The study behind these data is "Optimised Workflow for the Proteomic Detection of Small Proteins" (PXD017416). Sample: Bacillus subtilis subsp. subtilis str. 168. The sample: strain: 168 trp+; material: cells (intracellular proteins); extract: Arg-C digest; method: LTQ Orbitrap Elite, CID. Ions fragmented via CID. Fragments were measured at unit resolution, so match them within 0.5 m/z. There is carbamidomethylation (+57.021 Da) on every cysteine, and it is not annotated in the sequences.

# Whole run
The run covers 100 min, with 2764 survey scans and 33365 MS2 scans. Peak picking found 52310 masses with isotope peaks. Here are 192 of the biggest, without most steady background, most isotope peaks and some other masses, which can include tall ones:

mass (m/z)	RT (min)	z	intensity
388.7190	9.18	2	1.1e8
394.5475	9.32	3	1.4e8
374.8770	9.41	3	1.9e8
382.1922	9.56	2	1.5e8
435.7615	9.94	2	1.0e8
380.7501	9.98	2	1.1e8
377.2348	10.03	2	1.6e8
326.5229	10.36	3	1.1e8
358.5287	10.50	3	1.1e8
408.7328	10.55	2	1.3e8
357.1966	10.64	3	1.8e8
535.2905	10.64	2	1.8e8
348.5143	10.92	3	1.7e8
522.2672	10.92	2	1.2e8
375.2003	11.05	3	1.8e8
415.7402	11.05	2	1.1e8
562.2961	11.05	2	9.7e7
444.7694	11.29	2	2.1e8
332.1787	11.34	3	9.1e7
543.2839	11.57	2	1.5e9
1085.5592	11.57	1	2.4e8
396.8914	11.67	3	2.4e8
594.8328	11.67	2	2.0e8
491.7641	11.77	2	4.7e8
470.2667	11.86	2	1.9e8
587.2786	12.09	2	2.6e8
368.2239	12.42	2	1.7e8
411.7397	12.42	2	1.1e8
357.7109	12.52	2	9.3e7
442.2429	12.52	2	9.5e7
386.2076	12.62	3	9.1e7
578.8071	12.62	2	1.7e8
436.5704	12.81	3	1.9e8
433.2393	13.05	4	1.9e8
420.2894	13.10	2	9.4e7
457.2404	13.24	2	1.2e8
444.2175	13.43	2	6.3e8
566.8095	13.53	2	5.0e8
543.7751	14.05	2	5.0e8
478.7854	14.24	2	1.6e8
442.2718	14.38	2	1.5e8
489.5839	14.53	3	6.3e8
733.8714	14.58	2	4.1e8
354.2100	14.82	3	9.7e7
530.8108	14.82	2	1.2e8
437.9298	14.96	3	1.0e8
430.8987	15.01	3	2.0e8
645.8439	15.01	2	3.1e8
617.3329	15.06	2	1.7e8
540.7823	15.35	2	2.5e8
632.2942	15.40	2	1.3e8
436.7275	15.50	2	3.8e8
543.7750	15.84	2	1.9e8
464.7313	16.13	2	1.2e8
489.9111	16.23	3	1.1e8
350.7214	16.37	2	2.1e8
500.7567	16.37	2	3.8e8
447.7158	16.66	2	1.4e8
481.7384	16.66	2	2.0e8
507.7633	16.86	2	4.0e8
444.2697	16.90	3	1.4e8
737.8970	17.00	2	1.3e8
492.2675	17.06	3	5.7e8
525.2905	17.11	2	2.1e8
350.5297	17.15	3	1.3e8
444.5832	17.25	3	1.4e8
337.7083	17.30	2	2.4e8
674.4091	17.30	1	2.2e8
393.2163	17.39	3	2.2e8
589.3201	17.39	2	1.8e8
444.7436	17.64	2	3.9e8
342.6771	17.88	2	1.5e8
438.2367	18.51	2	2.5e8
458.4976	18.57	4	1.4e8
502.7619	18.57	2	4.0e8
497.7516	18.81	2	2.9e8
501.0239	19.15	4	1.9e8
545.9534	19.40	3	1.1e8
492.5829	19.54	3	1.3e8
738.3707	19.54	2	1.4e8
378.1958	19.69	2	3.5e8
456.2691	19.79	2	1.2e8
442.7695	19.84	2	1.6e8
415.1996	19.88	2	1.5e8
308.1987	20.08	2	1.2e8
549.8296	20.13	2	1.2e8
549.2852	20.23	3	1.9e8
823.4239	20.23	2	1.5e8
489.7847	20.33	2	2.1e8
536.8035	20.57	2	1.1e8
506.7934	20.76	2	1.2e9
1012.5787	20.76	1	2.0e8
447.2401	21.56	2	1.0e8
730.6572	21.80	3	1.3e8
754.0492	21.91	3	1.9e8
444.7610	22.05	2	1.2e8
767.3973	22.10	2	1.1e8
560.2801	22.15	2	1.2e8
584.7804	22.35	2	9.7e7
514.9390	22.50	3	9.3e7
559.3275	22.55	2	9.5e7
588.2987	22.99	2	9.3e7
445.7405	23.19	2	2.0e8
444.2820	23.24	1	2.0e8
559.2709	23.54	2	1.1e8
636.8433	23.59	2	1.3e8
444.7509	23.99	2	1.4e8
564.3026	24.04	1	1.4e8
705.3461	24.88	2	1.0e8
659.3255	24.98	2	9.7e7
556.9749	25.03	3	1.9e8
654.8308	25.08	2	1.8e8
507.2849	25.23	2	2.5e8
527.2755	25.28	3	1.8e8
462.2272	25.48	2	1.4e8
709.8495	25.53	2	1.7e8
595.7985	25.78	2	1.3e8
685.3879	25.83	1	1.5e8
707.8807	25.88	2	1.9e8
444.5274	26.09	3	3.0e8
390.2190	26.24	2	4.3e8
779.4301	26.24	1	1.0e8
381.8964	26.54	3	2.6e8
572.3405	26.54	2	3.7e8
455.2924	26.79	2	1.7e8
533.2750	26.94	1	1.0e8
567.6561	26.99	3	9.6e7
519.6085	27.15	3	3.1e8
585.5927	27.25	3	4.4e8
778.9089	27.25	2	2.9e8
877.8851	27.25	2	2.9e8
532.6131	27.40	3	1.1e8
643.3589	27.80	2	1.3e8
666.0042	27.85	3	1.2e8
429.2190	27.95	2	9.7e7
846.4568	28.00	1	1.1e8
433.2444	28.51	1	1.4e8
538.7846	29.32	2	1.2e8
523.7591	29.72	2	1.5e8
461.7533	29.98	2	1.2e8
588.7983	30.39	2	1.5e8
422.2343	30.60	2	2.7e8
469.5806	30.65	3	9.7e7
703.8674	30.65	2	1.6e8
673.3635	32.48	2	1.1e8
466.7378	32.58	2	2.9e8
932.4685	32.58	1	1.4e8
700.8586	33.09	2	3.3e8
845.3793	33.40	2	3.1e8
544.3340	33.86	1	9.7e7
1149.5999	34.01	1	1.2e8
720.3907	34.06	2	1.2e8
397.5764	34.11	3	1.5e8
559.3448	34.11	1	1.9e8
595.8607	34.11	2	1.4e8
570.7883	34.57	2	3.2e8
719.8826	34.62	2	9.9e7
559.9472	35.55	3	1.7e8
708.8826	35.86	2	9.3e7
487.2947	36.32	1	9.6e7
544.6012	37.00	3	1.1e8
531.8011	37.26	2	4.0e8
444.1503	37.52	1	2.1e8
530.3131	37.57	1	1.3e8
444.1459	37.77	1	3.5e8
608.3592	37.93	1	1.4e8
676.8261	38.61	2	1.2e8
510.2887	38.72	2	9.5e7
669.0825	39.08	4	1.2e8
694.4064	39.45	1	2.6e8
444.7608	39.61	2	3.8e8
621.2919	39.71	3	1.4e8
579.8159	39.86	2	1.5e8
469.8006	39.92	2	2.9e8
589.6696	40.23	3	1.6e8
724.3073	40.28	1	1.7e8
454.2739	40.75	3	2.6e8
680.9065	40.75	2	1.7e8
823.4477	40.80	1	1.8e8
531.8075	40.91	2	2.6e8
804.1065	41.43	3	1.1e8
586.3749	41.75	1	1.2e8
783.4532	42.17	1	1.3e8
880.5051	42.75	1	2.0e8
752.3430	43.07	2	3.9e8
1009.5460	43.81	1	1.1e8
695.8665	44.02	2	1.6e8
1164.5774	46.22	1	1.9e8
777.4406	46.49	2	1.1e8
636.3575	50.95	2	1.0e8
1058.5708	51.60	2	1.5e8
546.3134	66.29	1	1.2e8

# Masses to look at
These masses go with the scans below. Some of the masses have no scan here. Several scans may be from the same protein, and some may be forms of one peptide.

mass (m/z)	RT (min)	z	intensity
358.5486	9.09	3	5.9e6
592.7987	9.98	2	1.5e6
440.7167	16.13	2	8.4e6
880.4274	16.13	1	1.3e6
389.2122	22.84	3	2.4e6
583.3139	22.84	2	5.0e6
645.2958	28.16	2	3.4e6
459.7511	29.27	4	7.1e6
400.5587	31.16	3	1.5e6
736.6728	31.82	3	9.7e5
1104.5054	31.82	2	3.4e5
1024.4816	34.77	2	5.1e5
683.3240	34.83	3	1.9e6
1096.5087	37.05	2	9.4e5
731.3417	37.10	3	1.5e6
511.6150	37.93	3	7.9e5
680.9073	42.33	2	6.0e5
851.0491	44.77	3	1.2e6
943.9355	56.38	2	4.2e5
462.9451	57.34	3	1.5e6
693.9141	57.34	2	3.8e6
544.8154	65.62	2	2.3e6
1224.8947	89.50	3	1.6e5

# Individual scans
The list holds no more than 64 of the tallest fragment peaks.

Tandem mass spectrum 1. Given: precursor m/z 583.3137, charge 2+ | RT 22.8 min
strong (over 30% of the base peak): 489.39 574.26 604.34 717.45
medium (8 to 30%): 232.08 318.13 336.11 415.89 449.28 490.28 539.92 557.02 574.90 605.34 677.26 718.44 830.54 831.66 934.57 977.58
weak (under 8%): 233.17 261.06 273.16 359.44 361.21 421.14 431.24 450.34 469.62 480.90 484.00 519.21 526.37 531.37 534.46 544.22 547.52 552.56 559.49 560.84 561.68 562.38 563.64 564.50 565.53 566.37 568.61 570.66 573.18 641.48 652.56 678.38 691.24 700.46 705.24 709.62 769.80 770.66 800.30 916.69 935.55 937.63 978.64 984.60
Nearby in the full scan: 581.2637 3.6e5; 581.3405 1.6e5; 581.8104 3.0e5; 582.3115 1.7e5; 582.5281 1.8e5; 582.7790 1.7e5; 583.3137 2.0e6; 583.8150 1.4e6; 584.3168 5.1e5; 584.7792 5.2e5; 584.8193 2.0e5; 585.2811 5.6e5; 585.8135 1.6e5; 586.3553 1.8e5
Suggested sequence: STFLIDKEGR (0.99)
From: Peroxiredoxin Bcp (ygaF, Q796Y8)
Fragment assignments:
y2: 232.08
b3-H2O: 318.13
b3: 336.11
y3: 361.21
y7 2+: 415.89
b4-H2O: 431.24
b4: 449.28
b4 M+1: 450.34
y4: 489.39
y4 M+1: 490.28
y9 2+: 539.92
b5: 562.38
prec-H2O 2+: 574.26
y5: 604.34
y5 M+1: 605.34
b6: 677.26
b6 M+1: 678.38
y6-NH3: 700.46
y6: 717.45
y6 M+1: 718.44
y7: 830.54
y7 M+1: 831.66
b8: 934.57
b8 M+1: 935.55
y8: 977.58
y8 M+1: 978.64

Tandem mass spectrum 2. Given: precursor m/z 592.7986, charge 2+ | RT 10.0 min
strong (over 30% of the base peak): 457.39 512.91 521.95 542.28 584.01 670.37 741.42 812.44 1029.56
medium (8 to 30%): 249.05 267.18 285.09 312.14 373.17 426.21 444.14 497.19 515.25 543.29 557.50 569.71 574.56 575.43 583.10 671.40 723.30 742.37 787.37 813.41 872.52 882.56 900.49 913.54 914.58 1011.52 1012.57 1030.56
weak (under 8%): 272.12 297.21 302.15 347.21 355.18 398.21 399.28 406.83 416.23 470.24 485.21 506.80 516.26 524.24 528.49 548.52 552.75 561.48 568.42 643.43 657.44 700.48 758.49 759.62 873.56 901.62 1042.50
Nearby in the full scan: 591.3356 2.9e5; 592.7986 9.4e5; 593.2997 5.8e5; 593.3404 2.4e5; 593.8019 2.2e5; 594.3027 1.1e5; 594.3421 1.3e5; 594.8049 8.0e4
Suggested sequence: unknown

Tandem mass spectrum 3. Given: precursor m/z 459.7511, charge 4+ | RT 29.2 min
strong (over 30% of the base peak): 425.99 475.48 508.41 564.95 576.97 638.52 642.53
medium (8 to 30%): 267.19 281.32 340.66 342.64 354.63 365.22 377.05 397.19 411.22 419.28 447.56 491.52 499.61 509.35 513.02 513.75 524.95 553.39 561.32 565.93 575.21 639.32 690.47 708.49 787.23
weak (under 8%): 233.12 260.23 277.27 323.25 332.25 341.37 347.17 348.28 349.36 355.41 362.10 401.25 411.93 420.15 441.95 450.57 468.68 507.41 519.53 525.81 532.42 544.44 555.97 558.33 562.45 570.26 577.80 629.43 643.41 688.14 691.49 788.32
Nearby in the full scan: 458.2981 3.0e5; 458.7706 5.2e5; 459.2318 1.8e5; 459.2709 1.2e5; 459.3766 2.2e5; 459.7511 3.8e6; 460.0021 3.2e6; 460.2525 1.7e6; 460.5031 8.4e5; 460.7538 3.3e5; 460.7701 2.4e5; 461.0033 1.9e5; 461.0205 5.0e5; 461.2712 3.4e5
Suggested sequence: unknown

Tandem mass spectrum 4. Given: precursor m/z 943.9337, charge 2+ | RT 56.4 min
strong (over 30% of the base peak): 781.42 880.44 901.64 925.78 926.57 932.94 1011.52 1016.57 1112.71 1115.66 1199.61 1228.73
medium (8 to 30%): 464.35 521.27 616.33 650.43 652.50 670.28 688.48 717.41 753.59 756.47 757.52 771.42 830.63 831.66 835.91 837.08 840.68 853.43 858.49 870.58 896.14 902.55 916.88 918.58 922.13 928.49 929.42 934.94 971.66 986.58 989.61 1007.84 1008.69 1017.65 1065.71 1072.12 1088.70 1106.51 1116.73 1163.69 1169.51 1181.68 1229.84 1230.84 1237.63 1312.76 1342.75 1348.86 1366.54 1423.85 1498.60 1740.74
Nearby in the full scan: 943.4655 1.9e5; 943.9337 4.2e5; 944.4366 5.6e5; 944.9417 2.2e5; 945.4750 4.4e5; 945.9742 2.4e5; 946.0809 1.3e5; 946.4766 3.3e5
Suggested sequence: SSTIDALSTMVMEGSMVK (0.99)
From: Glyceraldehyde-3-phosphate dehydrogenase 1 (gapA, P09124)
Fragment assignments:
y4: 464.35
y5: 521.27
y6: 650.43
b7-H2O: 670.28
b7: 688.48
y7: 781.42
b9-H2O: 858.49
y8: 880.44
prec-H2O 2+: 934.94
b10-H2O: 989.61
y9: 1011.52
b11-H2O: 1088.70
b11: 1106.51
y10: 1112.71
y11-H2O: 1181.68
y11: 1199.61
b12: 1237.63
y12: 1312.76
b13: 1366.54
b14: 1423.85
y14: 1498.60
b17: 1740.74

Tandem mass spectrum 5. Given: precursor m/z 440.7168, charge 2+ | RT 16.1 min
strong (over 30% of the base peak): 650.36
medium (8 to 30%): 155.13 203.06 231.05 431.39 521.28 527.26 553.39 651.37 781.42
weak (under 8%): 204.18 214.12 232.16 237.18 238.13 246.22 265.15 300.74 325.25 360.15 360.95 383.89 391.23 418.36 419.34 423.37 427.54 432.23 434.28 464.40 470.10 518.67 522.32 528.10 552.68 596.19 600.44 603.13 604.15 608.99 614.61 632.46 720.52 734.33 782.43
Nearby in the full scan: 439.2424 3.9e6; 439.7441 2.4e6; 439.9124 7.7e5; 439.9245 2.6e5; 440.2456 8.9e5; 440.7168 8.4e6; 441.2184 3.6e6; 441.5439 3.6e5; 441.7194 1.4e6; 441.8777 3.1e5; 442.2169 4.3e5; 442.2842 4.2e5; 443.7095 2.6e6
Compared with scan 4, the neutral mass is about 1006.43 Da lighter. Recurring here: scan 4's y5, y6 and y7. Moved by the same mass: that scan's b12 to 231.05 (b2 here), b17 to 734.33 (b7 here).
Suggested sequence: VMEGSMVK (0.99)
From: Glyceraldehyde-3-phosphate dehydrogenase 1 (gapA, P09124)
Fragment assignments:
a2: 203.06
b2: 231.05
y2: 246.22
y7 2+: 391.23
y5: 521.28
y5 M+1: 522.32
y6-H2O: 632.46
y6: 650.36
y6 M+1: 651.37
b7: 734.33
y7: 781.42
y7 M+1: 782.43

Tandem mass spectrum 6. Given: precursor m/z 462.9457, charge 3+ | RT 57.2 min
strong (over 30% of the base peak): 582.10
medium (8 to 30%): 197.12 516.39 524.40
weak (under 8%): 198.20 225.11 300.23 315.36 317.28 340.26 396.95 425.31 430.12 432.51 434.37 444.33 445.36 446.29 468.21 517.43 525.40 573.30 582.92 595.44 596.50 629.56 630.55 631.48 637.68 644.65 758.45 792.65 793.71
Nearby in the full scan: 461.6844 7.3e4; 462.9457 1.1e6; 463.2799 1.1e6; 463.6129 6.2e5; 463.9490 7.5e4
Suggested sequence: (+26)-VVDLAAYIAKKGL (0.85) / another sequence or form (0.15)
From: Glyceraldehyde-3-phosphate dehydrogenase 1 (gapA, P09124)
Fragment assignments:
a2: 197.12
b2: 225.11
y6 2+: 315.36
y3: 317.28
b3: 340.26
y7 2+: 396.95
y8 2+: 432.51
y4: 445.36
y4 M+1: 446.29
y5: 516.39
y5 M+1: 517.43
b5 or y10 2+: 524.40
y11 2+: 582.10
b6: 595.44
b6 M+1: 596.50
y6: 629.56
y6 M+1: 630.55
y12 2+: 631.48
b7: 758.45
y7: 792.65
y7 M+1: 793.71

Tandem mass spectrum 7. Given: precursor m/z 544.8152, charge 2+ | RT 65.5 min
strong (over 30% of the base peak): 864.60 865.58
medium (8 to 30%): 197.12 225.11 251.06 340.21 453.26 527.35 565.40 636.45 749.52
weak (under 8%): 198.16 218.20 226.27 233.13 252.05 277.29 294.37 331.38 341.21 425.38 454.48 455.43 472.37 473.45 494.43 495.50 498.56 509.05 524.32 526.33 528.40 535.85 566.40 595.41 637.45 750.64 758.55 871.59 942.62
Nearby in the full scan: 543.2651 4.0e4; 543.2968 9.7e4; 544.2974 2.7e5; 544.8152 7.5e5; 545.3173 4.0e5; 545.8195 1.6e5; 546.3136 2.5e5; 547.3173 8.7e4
Compared with scan 6, this peptide measures about 298.20 Da lighter. The peaks in common include that scan's b2, b3, b6 and b7. Shifted by that mass: scan 6's y5 to 218.20 (y2 here), y7 to 494.43 (y4 here).
Suggested sequence: (+26)-VVDLAAYIAK (0.80) / another sequence or form (0.20)
From: Glyceraldehyde-3-phosphate dehydrogenase 1 (gapA, P09124), if the peptide is right
Fragment assignments:
a2: 197.12
y2: 218.20
b2: 225.11
b3: 340.21
a4: 425.38
b4: 453.26
y4: 494.43
b5: 524.32
prec-H2O 2+: 535.85
y5: 565.40
y5 M+1: 566.40
b6: 595.41
y6: 636.45
y6 M+1: 637.45
y7: 749.52
y7 M+1: 750.64
b7: 758.55
y8: 864.60
y8 M+1: 865.58
b8: 871.59
b9: 942.62

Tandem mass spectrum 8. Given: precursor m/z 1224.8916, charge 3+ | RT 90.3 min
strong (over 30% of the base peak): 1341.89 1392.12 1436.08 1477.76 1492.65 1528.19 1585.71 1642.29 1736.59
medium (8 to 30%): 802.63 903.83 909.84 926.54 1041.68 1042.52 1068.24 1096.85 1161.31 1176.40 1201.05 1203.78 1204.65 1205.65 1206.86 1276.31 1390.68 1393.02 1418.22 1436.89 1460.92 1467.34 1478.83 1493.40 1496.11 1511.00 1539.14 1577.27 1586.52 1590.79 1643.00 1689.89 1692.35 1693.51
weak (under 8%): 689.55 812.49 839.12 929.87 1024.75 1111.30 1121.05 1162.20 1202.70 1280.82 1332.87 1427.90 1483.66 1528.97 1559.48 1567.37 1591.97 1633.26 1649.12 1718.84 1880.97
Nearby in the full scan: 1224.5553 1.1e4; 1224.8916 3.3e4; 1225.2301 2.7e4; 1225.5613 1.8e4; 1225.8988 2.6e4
Suggested sequence: no reliable match

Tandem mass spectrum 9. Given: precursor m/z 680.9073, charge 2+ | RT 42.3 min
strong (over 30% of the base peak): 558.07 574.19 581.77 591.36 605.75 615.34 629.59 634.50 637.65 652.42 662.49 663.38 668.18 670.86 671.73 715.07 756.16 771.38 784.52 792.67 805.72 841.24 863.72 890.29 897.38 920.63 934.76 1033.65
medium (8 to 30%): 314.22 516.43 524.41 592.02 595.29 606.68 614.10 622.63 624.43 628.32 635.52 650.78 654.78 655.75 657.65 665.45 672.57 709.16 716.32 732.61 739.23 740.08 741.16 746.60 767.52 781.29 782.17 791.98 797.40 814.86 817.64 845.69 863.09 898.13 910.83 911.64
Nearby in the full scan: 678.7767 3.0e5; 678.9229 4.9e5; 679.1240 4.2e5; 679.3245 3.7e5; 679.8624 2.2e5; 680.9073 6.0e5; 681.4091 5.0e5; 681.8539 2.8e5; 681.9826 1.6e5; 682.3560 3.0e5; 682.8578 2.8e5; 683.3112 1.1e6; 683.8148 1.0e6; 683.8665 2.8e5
Compared with scan 6, the neutral mass is about 26.02 Da lighter. Shared peaks include scan 6's y5, y6 and y7. Moved by the same mass: scan 6's b3 to 314.22, b7 to 732.61.
Suggested sequence: VVDLAAYIAKKGL (0.99)
From: Glyceraldehyde-3-phosphate dehydrogenase 1 (gapA, P09124)
Fragment assignments:
b3: 314.22
y5: 516.43
y6: 629.59
prec-H2O 2+: 671.73
b7: 732.61
y7: 792.67
b8: 845.69
y8: 863.72
y9: 934.76

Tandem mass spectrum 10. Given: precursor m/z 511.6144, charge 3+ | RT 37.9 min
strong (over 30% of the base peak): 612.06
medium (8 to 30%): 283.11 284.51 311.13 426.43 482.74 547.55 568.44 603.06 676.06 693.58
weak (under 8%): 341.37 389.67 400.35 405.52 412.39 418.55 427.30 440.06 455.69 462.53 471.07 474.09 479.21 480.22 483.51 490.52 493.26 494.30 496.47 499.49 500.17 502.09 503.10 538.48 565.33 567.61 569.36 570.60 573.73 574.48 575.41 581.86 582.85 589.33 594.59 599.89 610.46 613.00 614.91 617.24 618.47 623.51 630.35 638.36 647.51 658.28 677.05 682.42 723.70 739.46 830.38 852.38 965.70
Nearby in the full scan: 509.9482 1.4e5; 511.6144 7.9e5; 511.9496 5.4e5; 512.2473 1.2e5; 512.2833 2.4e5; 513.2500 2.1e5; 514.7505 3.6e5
Suggested sequence: FYEEIGLIPAPKR (0.99)
From: HTH-type transcriptional regulator YfmP (yfmP, O06474)
Fragment assignments:
a2: 283.11
y8 3+ or y5 2+: 284.51
b2: 311.13
y6 2+: 341.37
y8 2+: 426.43
b3: 440.06
y9 2+: 482.74
y10 2+: 547.55
y5: 568.44
y11-H2O 2+: 603.06
y11 2+: 612.06
y12 2+: 693.58
b7: 852.38

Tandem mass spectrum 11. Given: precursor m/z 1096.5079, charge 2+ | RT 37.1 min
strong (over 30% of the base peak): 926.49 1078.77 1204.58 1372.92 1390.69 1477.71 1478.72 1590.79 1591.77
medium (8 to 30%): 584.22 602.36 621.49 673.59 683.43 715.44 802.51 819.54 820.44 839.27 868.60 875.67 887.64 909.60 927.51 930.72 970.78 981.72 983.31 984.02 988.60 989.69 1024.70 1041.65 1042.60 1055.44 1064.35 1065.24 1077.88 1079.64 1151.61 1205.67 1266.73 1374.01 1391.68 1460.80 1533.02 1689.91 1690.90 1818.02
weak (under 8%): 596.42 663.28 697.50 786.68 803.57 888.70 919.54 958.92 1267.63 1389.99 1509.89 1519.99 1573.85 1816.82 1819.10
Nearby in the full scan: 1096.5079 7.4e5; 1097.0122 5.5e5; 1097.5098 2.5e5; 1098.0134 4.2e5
Suggested sequence: GSMVKVISWYDNESGYSNR (0.99)
From: Glyceraldehyde-3-phosphate dehydrogenase 1 (gapA, P09124)
Fragment assignments:
y5: 596.42
b6: 602.36
y6: 683.43
b7-H2O: 697.50
b7: 715.44
b8: 802.51
b8 M+1: 803.57
y8: 926.49
y8 M+1: 927.51
y16 2+: 958.92
b9: 988.60
b9 M+1: 989.69
y17 2+: 1024.70
y9: 1041.65
y9 M+1: 1042.60
b10: 1151.61
y10: 1204.58
y10 M+1: 1205.67
b11: 1266.73
b11 M+1: 1267.63
y11: 1390.69
y11 M+1: 1391.68
y12: 1477.71
y12 M+1: 1478.72
b13: 1509.89
y13-NH3: 1573.85
y13: 1590.79
y13 M+1: 1591.77
y14: 1689.91
y14 M+1: 1690.90
b16: 1816.82
y15: 1818.02
y15 M+1: 1819.10

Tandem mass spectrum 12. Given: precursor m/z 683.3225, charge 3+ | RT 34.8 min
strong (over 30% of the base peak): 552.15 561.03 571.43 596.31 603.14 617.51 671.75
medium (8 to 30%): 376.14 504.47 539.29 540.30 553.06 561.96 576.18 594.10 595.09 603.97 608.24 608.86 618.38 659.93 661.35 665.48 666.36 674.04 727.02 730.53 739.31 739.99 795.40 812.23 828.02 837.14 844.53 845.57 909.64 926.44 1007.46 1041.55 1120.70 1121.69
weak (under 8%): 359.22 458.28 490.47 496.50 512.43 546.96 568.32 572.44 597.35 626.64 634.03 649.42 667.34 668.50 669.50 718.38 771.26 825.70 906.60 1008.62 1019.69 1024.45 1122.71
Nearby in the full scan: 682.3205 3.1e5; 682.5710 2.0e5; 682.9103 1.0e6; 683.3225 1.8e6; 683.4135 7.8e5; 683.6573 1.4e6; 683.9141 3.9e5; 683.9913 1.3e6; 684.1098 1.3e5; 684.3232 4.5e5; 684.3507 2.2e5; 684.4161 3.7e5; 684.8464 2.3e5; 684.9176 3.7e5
Relative to scan 11, the neutral mass is about 144.06 Da lighter. Shared peaks include that scan's y5, y8 and y9. Shifted by that mass: scan 11's b6 to 458.28 (b4 here), b7 to 571.43 (b5 here), b9 to 844.53 (b7 here), b10 to 1007.46 (b8 here), y6 to 539.29 (y4 here).
Suggested sequence: MVKVISWYDNESGYSNR (0.99)
From: Glyceraldehyde-3-phosphate dehydrogenase 1 (gapA, P09124)
Fragment assignments:
y3: 376.14
b4: 458.28
b8 2+: 504.47
y9-H2O 2+: 512.43
y4: 539.29
b5: 571.43
b5 M+1: 572.44
y5: 596.31
y5 M+1: 597.35
y10 2+: 603.14
b12 2+: 727.02
y12 2+: 739.31
y7-NH3: 795.40
b14-H2O 2+: 828.02
b14 2+: 837.14
b7: 844.53
y15 2+: 909.64
y8: 926.44
b8: 1007.46
b8 M+1: 1008.62
y9-NH3: 1024.45
y9: 1041.55

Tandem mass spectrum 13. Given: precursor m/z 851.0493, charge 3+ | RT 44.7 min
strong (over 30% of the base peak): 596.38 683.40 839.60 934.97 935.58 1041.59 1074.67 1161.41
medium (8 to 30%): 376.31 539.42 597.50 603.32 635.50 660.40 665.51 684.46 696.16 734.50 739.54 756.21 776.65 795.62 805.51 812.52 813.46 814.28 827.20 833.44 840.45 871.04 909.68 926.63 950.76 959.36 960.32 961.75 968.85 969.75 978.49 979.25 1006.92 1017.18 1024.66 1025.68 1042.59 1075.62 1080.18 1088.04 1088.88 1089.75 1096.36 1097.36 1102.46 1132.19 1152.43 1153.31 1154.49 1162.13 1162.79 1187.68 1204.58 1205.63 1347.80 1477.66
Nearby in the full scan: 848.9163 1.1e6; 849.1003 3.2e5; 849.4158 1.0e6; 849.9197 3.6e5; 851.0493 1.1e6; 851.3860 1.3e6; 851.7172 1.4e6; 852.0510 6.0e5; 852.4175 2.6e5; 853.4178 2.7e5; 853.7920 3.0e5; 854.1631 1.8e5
Against scan 11, this peptide measures about 359.12 Da heavier. Recurring here: scan 11's y5, y6, y9, y10, y12, y16 2+ and y17 2+. Moved by the same mass: that scan's b7 to 1074.67 (b10 here), b9 to 1347.80 (b12 here).
Suggested sequence: VMEGSMVKVISWYDNESGYSNR (0.99)
From: Glyceraldehyde-3-phosphate dehydrogenase 1 (gapA, P09124)
Fragment assignments:
y3: 376.31
y4: 539.42
y5: 596.38
y5 M+1: 597.50
b6: 635.50
y6: 683.40
y6 M+1: 684.46
y11 2+: 696.16
b7: 734.50
y12 2+: 739.54
b13 2+: 756.21
y7: 812.52
y15 2+: 909.68
b16 2+: 934.97
y16 2+: 959.36
b17-H2O 2+: 969.75
b17 2+: 978.49
b18 2+: 1006.92
y17 2+: 1024.66
y9: 1041.59
y9 M+1: 1042.59
b10: 1074.67
b10 M+1: 1075.62
b19 2+: 1088.88
b20 2+: 1132.19
y20 2+: 1161.41
y10: 1204.58
y10 M+1: 1205.63
b12: 1347.80
y12: 1477.66

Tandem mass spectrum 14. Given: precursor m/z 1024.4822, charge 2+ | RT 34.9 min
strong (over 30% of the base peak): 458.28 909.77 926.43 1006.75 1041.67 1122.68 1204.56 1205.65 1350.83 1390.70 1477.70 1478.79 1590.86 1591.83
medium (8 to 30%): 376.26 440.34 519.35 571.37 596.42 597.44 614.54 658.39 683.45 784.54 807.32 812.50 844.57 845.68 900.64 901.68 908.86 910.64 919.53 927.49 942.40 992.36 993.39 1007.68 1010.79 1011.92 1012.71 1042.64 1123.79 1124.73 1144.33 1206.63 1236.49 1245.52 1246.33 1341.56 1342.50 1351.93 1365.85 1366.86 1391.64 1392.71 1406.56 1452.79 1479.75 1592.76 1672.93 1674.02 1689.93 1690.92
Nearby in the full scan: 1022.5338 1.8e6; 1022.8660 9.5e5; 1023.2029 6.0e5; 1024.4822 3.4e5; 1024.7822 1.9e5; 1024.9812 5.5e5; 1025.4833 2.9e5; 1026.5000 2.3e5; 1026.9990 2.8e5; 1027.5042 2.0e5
Same neutral mass as scan 12, at another charge and at about the same time. Recurring here: scan 12's b4, b5, b7, y3, y5, y8, y9 and y15 2+.
Suggested sequence: MVKVISWYDNESGYSNR (0.99)
From: Glyceraldehyde-3-phosphate dehydrogenase 1 (gapA, P09124)
Fragment assignments:
y3: 376.26
b4-H2O: 440.34
b4: 458.28
b5: 571.37
y5: 596.42
b6: 658.39
y6: 683.45
y7: 812.50
b7: 844.57
y14 2+: 845.68
y15 2+: 909.77
y8: 926.43
y8 M+1: 927.49
y9: 1041.67
y9 M+1: 1042.64
b9: 1122.68
b9 M+1: 1123.79
y10: 1204.56
y10 M+1: 1205.65
b11: 1365.85
b11 M+1: 1366.86
y11: 1390.70
y11 M+1: 1391.64
b12: 1452.79
y12: 1477.70
y12 M+1: 1478.79
y13: 1590.86
y13 M+1: 1591.83
b14: 1672.93
b14 M+1: 1674.02
y14: 1689.93
y14 M+1: 1690.92

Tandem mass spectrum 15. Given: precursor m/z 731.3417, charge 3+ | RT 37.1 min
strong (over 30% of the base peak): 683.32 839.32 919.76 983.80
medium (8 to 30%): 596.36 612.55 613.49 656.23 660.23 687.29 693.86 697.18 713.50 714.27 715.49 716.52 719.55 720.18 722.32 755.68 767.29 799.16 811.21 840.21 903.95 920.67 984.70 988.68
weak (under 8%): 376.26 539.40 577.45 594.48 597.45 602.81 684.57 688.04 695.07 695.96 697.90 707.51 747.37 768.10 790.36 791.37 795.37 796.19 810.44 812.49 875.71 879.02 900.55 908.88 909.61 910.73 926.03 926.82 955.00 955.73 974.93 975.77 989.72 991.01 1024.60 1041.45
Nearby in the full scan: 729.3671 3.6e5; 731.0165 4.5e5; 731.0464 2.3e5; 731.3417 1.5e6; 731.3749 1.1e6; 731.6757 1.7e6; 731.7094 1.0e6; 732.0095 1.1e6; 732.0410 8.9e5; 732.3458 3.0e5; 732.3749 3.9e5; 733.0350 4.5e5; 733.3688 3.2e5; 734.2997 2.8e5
Same neutral mass as scan 11, in a different charge state and at about the same time. Shared peaks include scan 11's b7, b9, y5, y6 and y9.
Suggested sequence: GSMVKVISWYDNESGYSNR (0.99)
From: Glyceraldehyde-3-phosphate dehydrogenase 1 (gapA, P09124)
Fragment assignments:
y3: 376.26
y4: 539.40
y5: 596.36
y5 M+1: 597.45
y10 2+: 602.81
y6: 683.32
y11 2+: 695.96
b7: 715.49
b13 2+: 755.68
b14 2+: 799.16
y7: 812.49
b9: 988.68
b9 M+1: 989.72
y9: 1041.45

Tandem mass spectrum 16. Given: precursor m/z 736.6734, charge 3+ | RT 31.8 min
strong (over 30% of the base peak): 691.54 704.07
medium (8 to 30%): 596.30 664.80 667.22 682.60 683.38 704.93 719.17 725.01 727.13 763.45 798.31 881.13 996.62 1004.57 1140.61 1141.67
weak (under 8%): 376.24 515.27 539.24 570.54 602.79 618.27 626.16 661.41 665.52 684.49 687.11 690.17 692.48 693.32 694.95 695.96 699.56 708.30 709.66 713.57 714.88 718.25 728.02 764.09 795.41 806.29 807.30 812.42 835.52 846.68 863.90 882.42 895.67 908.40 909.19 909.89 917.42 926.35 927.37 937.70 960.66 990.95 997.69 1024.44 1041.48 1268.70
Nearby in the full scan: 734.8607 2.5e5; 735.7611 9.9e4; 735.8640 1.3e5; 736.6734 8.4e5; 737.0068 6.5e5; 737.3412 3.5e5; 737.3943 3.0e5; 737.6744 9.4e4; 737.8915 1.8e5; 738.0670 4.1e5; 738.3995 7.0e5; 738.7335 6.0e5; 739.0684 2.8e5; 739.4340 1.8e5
Compared with scan 15, this peptide measures about 16.00 Da heavier. Shared peaks include scan 15's y3, y4, y5, y6, y7, y9, y10 2+ and y11 2+. Shifted by that mass, divided by the ion's charge: that scan's b9 to 1004.57, b13 2+ to 763.45.
Suggested sequence: GSM(ox)VKVISWYDNESGYSNR (0.98)
From: Glyceraldehyde-3-phosphate dehydrogenase 1 (gapA, P09124)
Fragment assignments:
y3: 376.24
y4: 539.24
y5: 596.30
y10 2+: 602.79
y6: 683.38
y6 M+1: 684.49
y11 2+: 695.96
b13 2+: 763.45
y7-NH3: 795.41
b14-H2O 2+ or b14-NH3 2+: 798.31
y7: 812.42
b15 2+: 835.52
y8: 926.35
b17 2+: 960.66
b9: 1004.57
y9: 1041.48

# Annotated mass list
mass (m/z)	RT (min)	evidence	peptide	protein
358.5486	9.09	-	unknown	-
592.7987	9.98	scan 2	unknown	-
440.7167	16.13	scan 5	VMEGSMVK	gapA
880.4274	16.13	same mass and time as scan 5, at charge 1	VMEGSMVK	gapA
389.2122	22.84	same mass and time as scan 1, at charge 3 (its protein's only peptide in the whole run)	STFLIDKEGR	ygaF (rests on one peptide)
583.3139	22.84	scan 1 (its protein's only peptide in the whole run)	STFLIDKEGR	ygaF (rests on one peptide)
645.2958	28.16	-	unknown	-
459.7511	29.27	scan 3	unknown	-
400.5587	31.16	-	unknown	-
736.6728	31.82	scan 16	GSM(ox)VKVISWYDNESGYSNR	gapA
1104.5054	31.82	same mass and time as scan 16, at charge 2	GSM(ox)VKVISWYDNESGYSNR	gapA
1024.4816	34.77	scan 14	MVKVISWYDNESGYSNR	gapA
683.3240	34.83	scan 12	MVKVISWYDNESGYSNR	gapA
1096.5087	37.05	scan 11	GSMVKVISWYDNESGYSNR	gapA
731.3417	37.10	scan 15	GSMVKVISWYDNESGYSNR	gapA
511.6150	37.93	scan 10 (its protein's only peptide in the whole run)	FYEEIGLIPAPKR	yfmP (rests on one peptide)
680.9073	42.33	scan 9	VVDLAAYIAKKGL	gapA
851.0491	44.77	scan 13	VMEGSMVKVISWYDNESGYSNR	gapA
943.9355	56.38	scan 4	SSTIDALSTMVMEGSMVK	gapA
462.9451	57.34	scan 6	(+26)-VVDLAAYIAKKGL	gapA
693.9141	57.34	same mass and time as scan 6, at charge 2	(+26)-VVDLAAYIAKKGL	gapA
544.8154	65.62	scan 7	(+26)-VVDLAAYIAK (uncertain)	gapA, if the peptide is right
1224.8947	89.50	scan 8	unknown	-

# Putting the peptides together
- Scans 4, 5, 6, 9, 11, 12, 13, 14, 15 and 16: 6 peptides of Glyceraldehyde-3-phosphate dehydrogenase 1 (gapA, P09124). These scans cover residues 291-335 of its 335 residues. Scan 7 may belong here too.